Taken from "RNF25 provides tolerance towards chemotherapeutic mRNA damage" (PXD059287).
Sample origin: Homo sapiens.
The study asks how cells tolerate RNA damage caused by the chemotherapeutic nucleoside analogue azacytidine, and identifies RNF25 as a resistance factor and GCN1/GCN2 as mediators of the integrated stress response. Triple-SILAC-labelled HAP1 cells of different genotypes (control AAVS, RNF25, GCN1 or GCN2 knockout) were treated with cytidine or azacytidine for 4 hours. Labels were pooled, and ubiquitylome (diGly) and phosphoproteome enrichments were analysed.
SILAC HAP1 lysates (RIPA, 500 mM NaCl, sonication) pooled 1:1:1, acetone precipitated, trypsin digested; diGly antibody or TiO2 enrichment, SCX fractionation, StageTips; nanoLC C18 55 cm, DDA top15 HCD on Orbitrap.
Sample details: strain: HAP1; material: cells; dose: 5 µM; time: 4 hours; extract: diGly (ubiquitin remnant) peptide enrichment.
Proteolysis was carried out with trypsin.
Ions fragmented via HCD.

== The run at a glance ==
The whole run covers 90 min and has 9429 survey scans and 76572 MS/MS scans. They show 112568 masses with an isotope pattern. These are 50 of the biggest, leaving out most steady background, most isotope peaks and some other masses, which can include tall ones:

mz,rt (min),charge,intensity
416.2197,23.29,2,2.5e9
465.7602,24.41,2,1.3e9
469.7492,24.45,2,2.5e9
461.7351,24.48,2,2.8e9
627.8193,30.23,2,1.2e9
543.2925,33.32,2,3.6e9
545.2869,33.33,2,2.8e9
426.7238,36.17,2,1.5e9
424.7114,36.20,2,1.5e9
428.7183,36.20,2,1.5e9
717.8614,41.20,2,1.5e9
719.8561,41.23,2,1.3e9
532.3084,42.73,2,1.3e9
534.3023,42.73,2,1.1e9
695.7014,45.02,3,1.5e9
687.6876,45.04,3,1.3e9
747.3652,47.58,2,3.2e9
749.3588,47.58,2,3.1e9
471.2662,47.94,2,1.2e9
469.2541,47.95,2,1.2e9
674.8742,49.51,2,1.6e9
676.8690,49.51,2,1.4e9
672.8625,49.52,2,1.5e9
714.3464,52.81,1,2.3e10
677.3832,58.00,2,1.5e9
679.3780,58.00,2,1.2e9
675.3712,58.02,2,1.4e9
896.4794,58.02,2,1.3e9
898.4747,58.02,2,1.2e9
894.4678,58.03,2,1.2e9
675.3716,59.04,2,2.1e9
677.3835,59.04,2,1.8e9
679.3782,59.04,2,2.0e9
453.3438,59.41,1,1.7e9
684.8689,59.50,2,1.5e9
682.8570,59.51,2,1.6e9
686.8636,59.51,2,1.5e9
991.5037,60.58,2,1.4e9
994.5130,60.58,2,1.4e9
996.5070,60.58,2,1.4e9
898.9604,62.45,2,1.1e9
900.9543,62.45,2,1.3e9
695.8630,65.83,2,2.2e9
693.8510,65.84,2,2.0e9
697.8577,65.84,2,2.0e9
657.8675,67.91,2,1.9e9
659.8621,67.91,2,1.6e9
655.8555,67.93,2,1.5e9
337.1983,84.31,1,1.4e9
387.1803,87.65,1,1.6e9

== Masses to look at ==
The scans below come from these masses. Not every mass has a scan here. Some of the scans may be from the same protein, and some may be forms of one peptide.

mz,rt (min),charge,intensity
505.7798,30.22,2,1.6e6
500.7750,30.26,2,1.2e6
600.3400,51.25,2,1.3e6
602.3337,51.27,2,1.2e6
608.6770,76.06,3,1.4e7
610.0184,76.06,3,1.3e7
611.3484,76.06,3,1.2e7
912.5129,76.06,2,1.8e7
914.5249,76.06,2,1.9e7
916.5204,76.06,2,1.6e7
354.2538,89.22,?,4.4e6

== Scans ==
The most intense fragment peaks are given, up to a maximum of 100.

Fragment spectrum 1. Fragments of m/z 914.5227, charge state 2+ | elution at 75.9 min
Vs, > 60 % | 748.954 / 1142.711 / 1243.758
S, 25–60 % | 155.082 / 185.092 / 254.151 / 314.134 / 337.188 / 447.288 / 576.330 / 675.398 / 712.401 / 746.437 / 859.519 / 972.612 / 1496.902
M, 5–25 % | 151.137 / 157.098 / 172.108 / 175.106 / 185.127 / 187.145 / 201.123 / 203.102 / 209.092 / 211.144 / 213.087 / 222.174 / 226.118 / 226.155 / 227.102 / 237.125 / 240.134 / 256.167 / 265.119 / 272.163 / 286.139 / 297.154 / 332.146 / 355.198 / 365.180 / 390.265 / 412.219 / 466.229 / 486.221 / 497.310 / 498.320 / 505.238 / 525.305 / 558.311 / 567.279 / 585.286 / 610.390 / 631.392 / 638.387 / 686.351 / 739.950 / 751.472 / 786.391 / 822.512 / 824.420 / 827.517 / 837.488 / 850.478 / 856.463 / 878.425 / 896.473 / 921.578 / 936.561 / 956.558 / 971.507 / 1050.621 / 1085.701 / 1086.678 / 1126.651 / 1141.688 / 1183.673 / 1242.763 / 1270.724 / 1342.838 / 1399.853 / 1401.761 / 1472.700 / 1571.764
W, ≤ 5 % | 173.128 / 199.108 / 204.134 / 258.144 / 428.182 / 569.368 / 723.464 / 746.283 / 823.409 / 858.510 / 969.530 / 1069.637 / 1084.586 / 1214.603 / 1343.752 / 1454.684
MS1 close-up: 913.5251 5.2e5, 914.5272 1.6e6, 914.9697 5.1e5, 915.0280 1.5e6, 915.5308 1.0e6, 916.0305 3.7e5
Peptide matches: {"TTEPGVTGLLLAVEGPAAK(+4)": "high, 99%"}
Fragment ions:
| m/z | ion |
|---|---|
| 151.137 | y1 |
| 155.082 | internal PG |
| 157.098 | internal GV |
| 173.128 | internal VT-CO |
| 175.106 | a2 |
| 185.092 | b2-H2O |
| 185.127 | internal LA |
| 199.108 | internal EP-CO |
| 201.123 | internal VT |
| 203.102 | b2 |
| 209.092 | internal EP-H2O |
| 222.174 | y2 |
| 226.118 | internal GPA |
| 227.102 | internal EP |
| 240.134 | internal PAA |
| 254.151 | internal PGV |
| 258.144 | internal GVT |
| 272.163 | internal TGL |
| 286.139 | internal VEG |
| 297.154 | internal GPAA |
| 314.134 | b3-H2O |
| 332.146 | b3 |
| 355.198 | internal PGVT |
| 390.265 | y4 |
| 412.219 | internal PGVTG |
| 447.288 | y5 |
| 486.221 | b5 |
| 525.305 | internal PGVTGL |
| 567.279 | b6-H2O |
| 576.330 | y6 |
| 585.286 | b6 |
| 675.398 | y7 |
| 739.950 | y16-H2O 2+ |
| 746.437 | y8 |
| 748.954 | y16 2+ |
| 859.519 | y9 |
| 969.530 | b10 |
| 972.612 | y10 |
| 1085.701 | y11 |
| 1142.711 | y12 |
| 1243.758 | y13 |
| 1342.838 | y14 |
| 1399.853 | y15 |
| 1496.902 | y16 |

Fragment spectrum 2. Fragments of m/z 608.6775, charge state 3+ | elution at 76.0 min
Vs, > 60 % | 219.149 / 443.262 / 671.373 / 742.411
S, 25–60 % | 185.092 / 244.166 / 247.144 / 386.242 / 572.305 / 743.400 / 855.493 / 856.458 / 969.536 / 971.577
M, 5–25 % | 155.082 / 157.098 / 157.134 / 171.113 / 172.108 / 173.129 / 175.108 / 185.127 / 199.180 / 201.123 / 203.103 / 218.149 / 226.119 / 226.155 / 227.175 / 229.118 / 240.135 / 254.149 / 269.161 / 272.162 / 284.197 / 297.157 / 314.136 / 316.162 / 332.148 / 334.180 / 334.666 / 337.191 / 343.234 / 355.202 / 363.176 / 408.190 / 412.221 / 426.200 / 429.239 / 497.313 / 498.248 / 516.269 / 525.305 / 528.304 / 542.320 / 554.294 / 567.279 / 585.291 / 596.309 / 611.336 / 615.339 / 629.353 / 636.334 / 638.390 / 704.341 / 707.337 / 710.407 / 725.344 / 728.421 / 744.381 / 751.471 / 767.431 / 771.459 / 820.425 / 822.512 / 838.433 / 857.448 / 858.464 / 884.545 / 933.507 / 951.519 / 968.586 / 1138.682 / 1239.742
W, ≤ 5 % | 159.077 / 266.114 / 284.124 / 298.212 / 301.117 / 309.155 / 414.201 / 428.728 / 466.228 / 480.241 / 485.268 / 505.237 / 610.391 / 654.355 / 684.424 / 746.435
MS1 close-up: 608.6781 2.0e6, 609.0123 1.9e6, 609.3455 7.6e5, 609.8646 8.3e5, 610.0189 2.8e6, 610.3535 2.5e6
Relative to scan 1, this peptide measures about 4.02 Da lighter. Shared peaks include that scan's b2, b3, b6 and b10. Shifted by that mass: scan 1's y2 to 218.149, y4 to 386.242, y5 to 443.262, y6 to 572.305, y7 to 671.373.
Peptide matches: {"TTEPGVTGLLLAVEGPAAK": "high, 99%"}
Fragment ions:
| m/z | ion |
|---|---|
| 155.082 | internal PG |
| 157.098 | internal GV |
| 157.134 | internal LA-CO |
| 159.077 | internal TG |
| 171.113 | internal GL |
| 175.108 | a2 |
| 185.092 | b2-H2O |
| 185.127 | internal LA |
| 199.180 | internal LL-CO |
| 201.123 | y2-NH3 |
| 203.103 | b2 |
| 218.149 | y2 |
| 226.119 | internal GPA |
| 227.175 | internal LL |
| 229.118 | internal VE |
| 240.135 | internal PAA |
| 254.149 | internal PGV |
| 266.114 | internal EPG-H2O |
| 272.162 | y3-NH3 |
| 284.124 | internal EPG |
| 284.197 | internal GLL |
| 297.157 | internal GPAA |
| 298.212 | internal LLA |
| 314.136 | b3-H2O |
| 332.148 | b3 |
| 386.242 | y4 |
| 412.221 | internal PGVTG |
| 443.262 | y5 |
| 525.305 | internal PGVTGL |
| 554.294 | y6-H2O |
| 567.279 | b6-H2O |
| 572.305 | y6 |
| 585.291 | b6 |
| 654.355 | y7-NH3 |
| 671.373 | y7 |
| 725.344 | b8-H2O |
| 742.411 | y8 |
| 838.433 | b9-H2O |
| 855.493 | y9 |
| 856.458 | b9 |
| 951.519 | b10-H2O |
| 968.586 | y10 |
| 969.536 | b10 |
| 1138.682 | y12 |
| 1239.742 | y13 |
Apparently also in the isolation window: FVSISDLLVPK, charge 2, m/z 609.36; its peaks: y2 244.166, b2 247.144, b3 334.180, y3 343.234, y7 771.459, y8 884.545, y9 971.577

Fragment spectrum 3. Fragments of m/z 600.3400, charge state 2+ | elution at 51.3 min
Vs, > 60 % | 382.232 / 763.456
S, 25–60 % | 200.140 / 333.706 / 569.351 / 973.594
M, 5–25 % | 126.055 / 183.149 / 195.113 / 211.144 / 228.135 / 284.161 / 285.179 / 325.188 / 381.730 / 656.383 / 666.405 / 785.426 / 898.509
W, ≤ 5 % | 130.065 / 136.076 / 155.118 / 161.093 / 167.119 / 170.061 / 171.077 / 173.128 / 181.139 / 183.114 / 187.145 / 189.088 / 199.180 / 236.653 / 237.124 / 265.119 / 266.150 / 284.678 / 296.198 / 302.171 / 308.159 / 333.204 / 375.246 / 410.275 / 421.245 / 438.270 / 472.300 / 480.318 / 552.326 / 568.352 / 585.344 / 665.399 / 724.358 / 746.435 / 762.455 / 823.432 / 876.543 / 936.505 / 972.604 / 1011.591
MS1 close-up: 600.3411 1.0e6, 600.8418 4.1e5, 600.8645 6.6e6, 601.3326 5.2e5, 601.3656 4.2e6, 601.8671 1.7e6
Peptide matches: {"TSIIEAQYLR(+6)": "fairly high, 90%"}
Fragment ions:
| m/z | ion |
|---|---|
| 136.076 | immonium Y |
| 161.093 | a2 |
| 171.077 | b2-H2O |
| 181.139 | y1 |
| 189.088 | b2 |
| 284.161 | b3-H2O |
| 302.171 | b3 |
| 585.344 | y4 |
| 656.383 | y5 |
| 785.426 | y6 |
| 898.509 | y7 |
| 1011.591 | y8 |

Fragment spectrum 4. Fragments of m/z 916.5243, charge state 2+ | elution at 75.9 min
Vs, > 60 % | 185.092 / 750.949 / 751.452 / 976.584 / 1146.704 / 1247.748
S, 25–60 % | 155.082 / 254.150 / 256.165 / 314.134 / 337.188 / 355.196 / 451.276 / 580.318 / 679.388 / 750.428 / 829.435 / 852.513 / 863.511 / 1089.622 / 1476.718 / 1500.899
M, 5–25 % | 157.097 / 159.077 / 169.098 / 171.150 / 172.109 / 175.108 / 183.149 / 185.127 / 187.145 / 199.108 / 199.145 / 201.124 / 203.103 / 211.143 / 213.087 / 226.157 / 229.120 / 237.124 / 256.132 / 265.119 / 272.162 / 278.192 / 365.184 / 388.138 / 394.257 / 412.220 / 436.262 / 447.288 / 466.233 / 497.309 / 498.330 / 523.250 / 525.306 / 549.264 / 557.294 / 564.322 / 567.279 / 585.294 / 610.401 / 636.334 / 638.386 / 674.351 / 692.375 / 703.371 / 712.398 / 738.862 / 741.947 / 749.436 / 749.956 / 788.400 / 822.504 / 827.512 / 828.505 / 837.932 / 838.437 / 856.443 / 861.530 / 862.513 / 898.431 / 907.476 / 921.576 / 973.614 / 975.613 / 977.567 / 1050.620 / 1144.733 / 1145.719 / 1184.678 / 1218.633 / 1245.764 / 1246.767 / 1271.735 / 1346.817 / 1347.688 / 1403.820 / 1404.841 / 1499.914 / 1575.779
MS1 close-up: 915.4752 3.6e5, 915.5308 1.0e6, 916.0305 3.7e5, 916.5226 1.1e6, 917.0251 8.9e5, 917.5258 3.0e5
Relative to scan 2, the neutral mass is about 8.02 Da heavier. Recurring here: scan 2's b2, b6 and b9. Shifted by that mass: scan 2's y4 to 394.257, y5 to 451.276, y6 to 580.318, y7 to 679.388, y8 to 750.428.
Peptide matches: {"TTEPGVTGLLLAVEGPAAK(+8)": "fairly high, 90%"}
Fragment ions:
| m/z | ion |
|---|---|
| 155.082 | internal PG |
| 157.097 | internal GV |
| 159.077 | internal TG |
| 169.098 | internal PA |
| 175.108 | a2 |
| 185.092 | b2-H2O |
| 201.124 | internal VT |
| 203.103 | b2 |
| 229.120 | internal VE |
| 254.150 | internal PGV |
| 272.162 | internal TGL |
| 314.134 | b3-H2O |
| 355.196 | internal PGVT |
| 394.257 | y4 |
| 412.220 | internal PGVTG |
| 451.276 | y5 |
| 525.306 | internal PGVTGL |
| 557.294 | a6 |
| 567.279 | b6-H2O |
| 580.318 | y6 |
| 585.294 | b6 |
| 679.388 | y7 |
| 741.947 | y16-H2O 2+ |
| 750.428 | y8 |
| 750.949 | y16 2+ |
| 751.452 | y16 2+ isotope |
| 838.437 | b9-H2O |
| 856.443 | b9 |
| 863.511 | y9 |
| 976.584 | y10 |
| 1146.704 | y12 |
| 1247.748 | y13 |
| 1346.817 | y14 |
| 1500.899 | y16 |

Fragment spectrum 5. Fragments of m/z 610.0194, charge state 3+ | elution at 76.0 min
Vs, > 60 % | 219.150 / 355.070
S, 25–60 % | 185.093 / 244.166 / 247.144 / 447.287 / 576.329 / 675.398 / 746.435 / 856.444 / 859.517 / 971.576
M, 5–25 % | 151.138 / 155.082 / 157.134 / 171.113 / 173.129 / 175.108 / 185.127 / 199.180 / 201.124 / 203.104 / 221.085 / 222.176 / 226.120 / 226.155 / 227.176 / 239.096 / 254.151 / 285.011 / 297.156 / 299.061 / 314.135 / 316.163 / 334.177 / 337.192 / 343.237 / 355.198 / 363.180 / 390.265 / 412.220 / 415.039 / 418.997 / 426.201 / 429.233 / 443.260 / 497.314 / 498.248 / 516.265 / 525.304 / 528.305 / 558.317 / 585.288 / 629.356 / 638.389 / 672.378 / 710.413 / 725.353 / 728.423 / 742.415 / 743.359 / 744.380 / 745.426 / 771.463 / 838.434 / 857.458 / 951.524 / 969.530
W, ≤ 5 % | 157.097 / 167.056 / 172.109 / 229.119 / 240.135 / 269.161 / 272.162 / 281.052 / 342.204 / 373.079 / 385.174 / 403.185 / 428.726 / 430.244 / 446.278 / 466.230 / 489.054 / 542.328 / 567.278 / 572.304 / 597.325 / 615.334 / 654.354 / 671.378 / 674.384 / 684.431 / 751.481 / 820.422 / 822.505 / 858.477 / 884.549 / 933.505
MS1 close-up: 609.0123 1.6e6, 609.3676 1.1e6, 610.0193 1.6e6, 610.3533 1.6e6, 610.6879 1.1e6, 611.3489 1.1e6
Same neutral mass as scan 1, at another charge and at about the same time. Recurring here: scan 1's y1, y2, y4, y5, y6, y7, y8 and y9.
Peptide matches: {"TTEPGVTGLLLAVEGPAAK(+4)": "high, 99%"}
Fragment ions:
| m/z | ion |
|---|---|
| 151.138 | y1 |
| 175.108 | a2 |
| 185.093 | b2-H2O |
| 203.104 | b2 |
| 222.176 | y2 |
| 226.120 | internal GPA |
| 240.135 | internal PAA |
| 254.151 | internal PGV |
| 272.162 | internal TGL |
| 297.156 | internal GPAA |
| 314.135 | b3-H2O |
| 355.198 | internal PGVT |
| 385.174 | internal TEPG |
| 390.265 | y4 |
| 412.220 | internal PGVTG |
| 447.287 | y5 |
| 525.304 | internal PGVTGL |
| 558.317 | y6-H2O |
| 567.278 | b6-H2O |
| 576.329 | y6 |
| 585.288 | b6 |
| 675.398 | y7 |
| 725.353 | b8-H2O |
| 728.423 | y8-H2O |
| 743.359 | b8 |
| 746.435 | y8 |
| 838.434 | b9-H2O |
| 856.444 | b9 |
| 859.517 | y9 |
| 951.524 | b10-H2O |
| 969.530 | b10 |

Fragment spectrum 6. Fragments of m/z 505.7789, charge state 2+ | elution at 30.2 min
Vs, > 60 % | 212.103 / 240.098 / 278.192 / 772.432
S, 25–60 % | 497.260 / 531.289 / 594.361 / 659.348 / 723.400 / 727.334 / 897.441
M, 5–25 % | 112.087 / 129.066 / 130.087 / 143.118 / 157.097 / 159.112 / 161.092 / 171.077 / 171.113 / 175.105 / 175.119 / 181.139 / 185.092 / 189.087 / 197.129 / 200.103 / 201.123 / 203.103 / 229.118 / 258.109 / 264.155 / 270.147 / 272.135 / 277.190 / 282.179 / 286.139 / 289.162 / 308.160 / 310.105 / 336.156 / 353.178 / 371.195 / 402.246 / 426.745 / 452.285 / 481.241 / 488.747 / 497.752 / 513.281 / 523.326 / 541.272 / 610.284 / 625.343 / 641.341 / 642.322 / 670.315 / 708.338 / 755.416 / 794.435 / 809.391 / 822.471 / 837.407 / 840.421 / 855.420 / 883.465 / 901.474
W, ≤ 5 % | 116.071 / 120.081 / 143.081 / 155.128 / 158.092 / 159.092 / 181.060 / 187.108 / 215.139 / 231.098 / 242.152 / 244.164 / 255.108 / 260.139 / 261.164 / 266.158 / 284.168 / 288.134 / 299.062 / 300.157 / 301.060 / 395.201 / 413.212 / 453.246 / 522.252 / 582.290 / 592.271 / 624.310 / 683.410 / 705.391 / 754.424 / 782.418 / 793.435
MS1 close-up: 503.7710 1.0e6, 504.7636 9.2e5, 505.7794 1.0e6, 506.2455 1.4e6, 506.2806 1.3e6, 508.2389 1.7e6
Peptide matches: {"TSVEAAVAPR(+10)": "high, 99%"}
Fragment ions:
| m/z | ion |
|---|---|
| 161.092 | a2 |
| 171.077 | b2-H2O |
| 189.087 | b2 |
| 270.147 | b3-H2O |
| 282.179 | y2 |
| 452.285 | y4 |
| 523.326 | y5 |
| 594.361 | y6 |
| 705.391 | y7-H2O |
| 723.400 | y7 |
| 822.471 | y8 |

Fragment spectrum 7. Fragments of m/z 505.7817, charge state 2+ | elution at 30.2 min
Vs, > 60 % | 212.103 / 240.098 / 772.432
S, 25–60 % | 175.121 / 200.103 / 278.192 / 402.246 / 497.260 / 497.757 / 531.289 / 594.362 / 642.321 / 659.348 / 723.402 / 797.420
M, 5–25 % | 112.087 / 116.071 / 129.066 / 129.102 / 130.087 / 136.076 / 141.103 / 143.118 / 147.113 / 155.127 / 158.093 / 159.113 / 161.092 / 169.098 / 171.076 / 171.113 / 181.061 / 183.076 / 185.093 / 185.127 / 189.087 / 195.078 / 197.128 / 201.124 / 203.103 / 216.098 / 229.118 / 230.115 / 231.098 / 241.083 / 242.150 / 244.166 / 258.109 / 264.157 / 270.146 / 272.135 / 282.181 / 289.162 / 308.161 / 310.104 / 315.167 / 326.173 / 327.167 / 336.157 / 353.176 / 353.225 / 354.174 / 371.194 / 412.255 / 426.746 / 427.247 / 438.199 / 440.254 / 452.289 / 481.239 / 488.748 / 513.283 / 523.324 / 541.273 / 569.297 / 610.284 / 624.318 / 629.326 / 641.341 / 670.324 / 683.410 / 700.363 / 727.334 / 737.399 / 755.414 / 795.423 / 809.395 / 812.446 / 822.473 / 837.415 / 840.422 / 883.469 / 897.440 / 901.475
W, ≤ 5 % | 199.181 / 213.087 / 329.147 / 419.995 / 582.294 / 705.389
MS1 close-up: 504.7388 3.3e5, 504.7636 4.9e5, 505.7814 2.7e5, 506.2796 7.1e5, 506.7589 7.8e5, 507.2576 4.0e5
Same precursor as scan 6 and at about the same time. Shared peaks include scan 6's b2, y2, y4, y5, y6, y7 and y8.
Peptide matches: {"TSVEAAVAPR(+10)": "high, 99%"}
Fragment ions:
| m/z | ion |
|---|---|
| 161.092 | a2 |
| 171.076 | b2-H2O |
| 185.127 | y1 |
| 189.087 | b2 |
| 270.146 | b3-H2O |
| 282.181 | y2 |
| 452.289 | y4 |
| 523.324 | y5 |
| 594.362 | y6 |
| 705.389 | y7-H2O |
| 723.402 | y7 |
| 822.473 | y8 |

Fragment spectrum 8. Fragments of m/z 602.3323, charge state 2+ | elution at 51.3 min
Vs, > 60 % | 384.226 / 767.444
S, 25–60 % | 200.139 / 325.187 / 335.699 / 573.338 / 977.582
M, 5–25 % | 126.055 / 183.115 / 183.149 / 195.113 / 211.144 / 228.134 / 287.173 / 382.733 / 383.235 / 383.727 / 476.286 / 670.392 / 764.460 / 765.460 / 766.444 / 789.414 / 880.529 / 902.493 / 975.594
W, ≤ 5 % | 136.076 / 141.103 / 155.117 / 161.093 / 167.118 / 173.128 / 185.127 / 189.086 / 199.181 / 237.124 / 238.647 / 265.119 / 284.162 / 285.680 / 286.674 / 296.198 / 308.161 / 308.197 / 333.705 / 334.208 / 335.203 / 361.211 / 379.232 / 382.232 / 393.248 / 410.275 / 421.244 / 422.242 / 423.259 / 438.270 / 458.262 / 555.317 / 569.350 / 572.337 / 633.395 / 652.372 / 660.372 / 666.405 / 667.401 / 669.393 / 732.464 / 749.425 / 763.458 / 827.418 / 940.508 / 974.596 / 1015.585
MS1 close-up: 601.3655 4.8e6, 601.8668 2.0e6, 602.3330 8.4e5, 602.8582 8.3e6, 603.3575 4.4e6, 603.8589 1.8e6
Peptide matches: {"TSIIEAQYLR(+10)": "low, 40%"}
Fragment ions:
| m/z | ion |
|---|---|
| 136.076 | immonium Y |
| 161.093 | a2 |
| 167.118 | y1-H2O |
| 185.127 | y1 |
| 189.086 | b2 |
| 284.162 | b3-H2O |
| 660.372 | y5 |
| 789.414 | y6 |
| 902.493 | y7 |
| 1015.585 | y8 |

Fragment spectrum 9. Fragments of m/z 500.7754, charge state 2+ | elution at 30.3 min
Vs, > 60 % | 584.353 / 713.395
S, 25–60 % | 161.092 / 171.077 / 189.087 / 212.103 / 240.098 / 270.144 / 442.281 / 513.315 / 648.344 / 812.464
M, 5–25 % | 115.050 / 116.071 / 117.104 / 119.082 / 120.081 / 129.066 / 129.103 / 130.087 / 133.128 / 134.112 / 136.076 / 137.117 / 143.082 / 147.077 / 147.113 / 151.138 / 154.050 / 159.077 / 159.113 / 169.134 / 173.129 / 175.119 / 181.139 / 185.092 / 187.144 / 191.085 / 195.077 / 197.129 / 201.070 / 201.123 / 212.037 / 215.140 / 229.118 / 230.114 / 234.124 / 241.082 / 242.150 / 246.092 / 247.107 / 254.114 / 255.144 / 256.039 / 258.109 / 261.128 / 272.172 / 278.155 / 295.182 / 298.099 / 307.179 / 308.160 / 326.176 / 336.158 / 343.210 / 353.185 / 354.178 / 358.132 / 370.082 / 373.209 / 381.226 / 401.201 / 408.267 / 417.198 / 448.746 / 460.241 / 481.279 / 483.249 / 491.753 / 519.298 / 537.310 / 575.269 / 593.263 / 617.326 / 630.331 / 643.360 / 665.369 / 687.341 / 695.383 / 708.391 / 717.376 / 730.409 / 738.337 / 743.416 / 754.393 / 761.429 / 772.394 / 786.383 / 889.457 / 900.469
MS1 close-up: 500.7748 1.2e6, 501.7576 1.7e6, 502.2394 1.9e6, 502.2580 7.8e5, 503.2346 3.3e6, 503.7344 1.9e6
Relative to scan 6, the neutral mass is about 10.01 Da lighter. The peaks in common include that scan's b2. Moved by the same mass: that scan's y2 to 272.172, y4 to 442.281, y5 to 513.315, y6 to 584.353, y7 to 713.395.
Peptide matches: {"TSVEAAVAPR": "high, 99%"}
Fragment ions:
| m/z | ion |
|---|---|
| 161.092 | a2 |
| 171.077 | b2-H2O |
| 175.119 | y1 |
| 189.087 | b2 |
| 242.150 | internal AAV |
| 255.144 | y2-NH3 |
| 270.144 | b3-H2O |
| 272.172 | y2 |
| 343.210 | y3 |
| 417.198 | b4 |
| 442.281 | y4 |
| 513.315 | y5 |
| 584.353 | y6 |
| 695.383 | y7-H2O |
| 713.395 | y7 |
| 812.464 | y8 |
Apparently also in the isolation window: NFYDSPEK, charge 2, m/z 500.23; its peaks: y1 147.113, y3 373.209, y4 460.241, y5 575.269, y6 738.337

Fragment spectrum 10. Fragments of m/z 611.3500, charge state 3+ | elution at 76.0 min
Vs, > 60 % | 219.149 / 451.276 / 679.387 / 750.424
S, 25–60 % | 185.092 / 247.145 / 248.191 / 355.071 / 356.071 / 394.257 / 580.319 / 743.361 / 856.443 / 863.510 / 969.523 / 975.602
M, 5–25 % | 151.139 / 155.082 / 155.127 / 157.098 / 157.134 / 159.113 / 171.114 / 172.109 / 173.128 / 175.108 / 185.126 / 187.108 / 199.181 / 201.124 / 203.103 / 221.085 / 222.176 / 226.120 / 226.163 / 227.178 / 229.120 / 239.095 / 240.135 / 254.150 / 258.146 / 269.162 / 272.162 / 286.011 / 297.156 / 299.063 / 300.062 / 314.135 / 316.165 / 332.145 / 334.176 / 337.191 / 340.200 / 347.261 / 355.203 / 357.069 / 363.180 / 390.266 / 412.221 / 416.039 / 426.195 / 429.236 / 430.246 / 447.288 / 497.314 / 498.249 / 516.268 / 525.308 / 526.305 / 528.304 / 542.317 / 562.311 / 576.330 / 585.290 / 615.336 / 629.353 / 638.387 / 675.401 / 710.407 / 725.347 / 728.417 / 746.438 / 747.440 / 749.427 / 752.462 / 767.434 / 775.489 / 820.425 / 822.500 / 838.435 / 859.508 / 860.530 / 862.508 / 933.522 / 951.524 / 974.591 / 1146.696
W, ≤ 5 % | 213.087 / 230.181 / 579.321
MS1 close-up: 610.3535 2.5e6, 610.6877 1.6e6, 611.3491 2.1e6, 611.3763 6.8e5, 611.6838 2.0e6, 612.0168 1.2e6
The same neutral mass as scan 4, at another charge and at about the same time. Shared peaks include scan 4's b9, y4, y5, y6, y7, y8, y9 and y12.
Peptide matches: {"TTEPGVTGLLLAVEGPAAK(+8)": "high, 99%"}
Fragment ions:
| m/z | ion |
|---|---|
| 155.082 | internal PG |
| 155.127 | y1 |
| 157.098 | internal GV |
| 171.114 | internal GL |
| 173.128 | internal VT-CO |
| 175.108 | a2 |
| 185.092 | b2-H2O |
| 199.181 | internal LL-CO |
| 201.124 | internal VT |
| 203.103 | b2 |
| 226.120 | internal GPA |
| 226.163 | y2 |
| 227.178 | internal LL |
| 229.120 | internal VE |
| 240.135 | internal PAA |
| 254.150 | internal PGV |
| 258.146 | internal GVT |
| 272.162 | internal TGL |
| 297.156 | internal GPAA |
| 314.135 | b3-H2O |
| 332.145 | b3 |
| 340.200 | y7 2+ |
| 394.257 | y4 |
| 412.221 | internal PGVTG |
| 451.276 | y5 |
| 525.308 | internal PGVTGL |
| 562.311 | y6-H2O |
| 580.319 | y6 |
| 585.290 | b6 |
| 679.387 | y7 |
| 725.347 | b8-H2O |
| 743.361 | b8 |
| 750.424 | y8 |
| 838.435 | b9-H2O |
| 856.443 | b9 |
| 863.510 | y9 |
| 951.524 | b10-H2O |
| 969.523 | b10 |
| 1146.696 | y12 |

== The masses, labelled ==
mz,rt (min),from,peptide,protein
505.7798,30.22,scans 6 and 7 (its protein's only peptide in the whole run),TSVEAAVAPR(+10),PPP1R3F (rests on one peptide)
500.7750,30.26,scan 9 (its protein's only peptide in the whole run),TSVEAAVAPR,PPP1R3F (rests on one peptide)
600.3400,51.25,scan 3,TSIIEAQYLR(+6),PDCD11
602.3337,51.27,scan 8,TSIIEAQYLR(+10) (only a guess),"PDCD11, if the peptide is right"
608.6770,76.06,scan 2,TTEPGVTGLLLAVEGPAAK,PDCD11
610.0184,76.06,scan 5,TTEPGVTGLLLAVEGPAAK(+4),PDCD11
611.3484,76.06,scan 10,TTEPGVTGLLLAVEGPAAK(+8),PDCD11
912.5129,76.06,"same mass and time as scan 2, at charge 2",TTEPGVTGLLLAVEGPAAK,PDCD11
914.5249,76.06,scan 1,TTEPGVTGLLLAVEGPAAK(+4),PDCD11
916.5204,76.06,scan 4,TTEPGVTGLLLAVEGPAAK(+8),PDCD11
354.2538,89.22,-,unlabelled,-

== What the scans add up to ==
- Scans 1, 2, 3, 4, 5 and 10: 2 peptides of Protein RRP5 homolog (PDCD11, Q14690). These scans cover residues 437-446 and 982-1000 of its 1871 residues. Scan 8 may belong here too.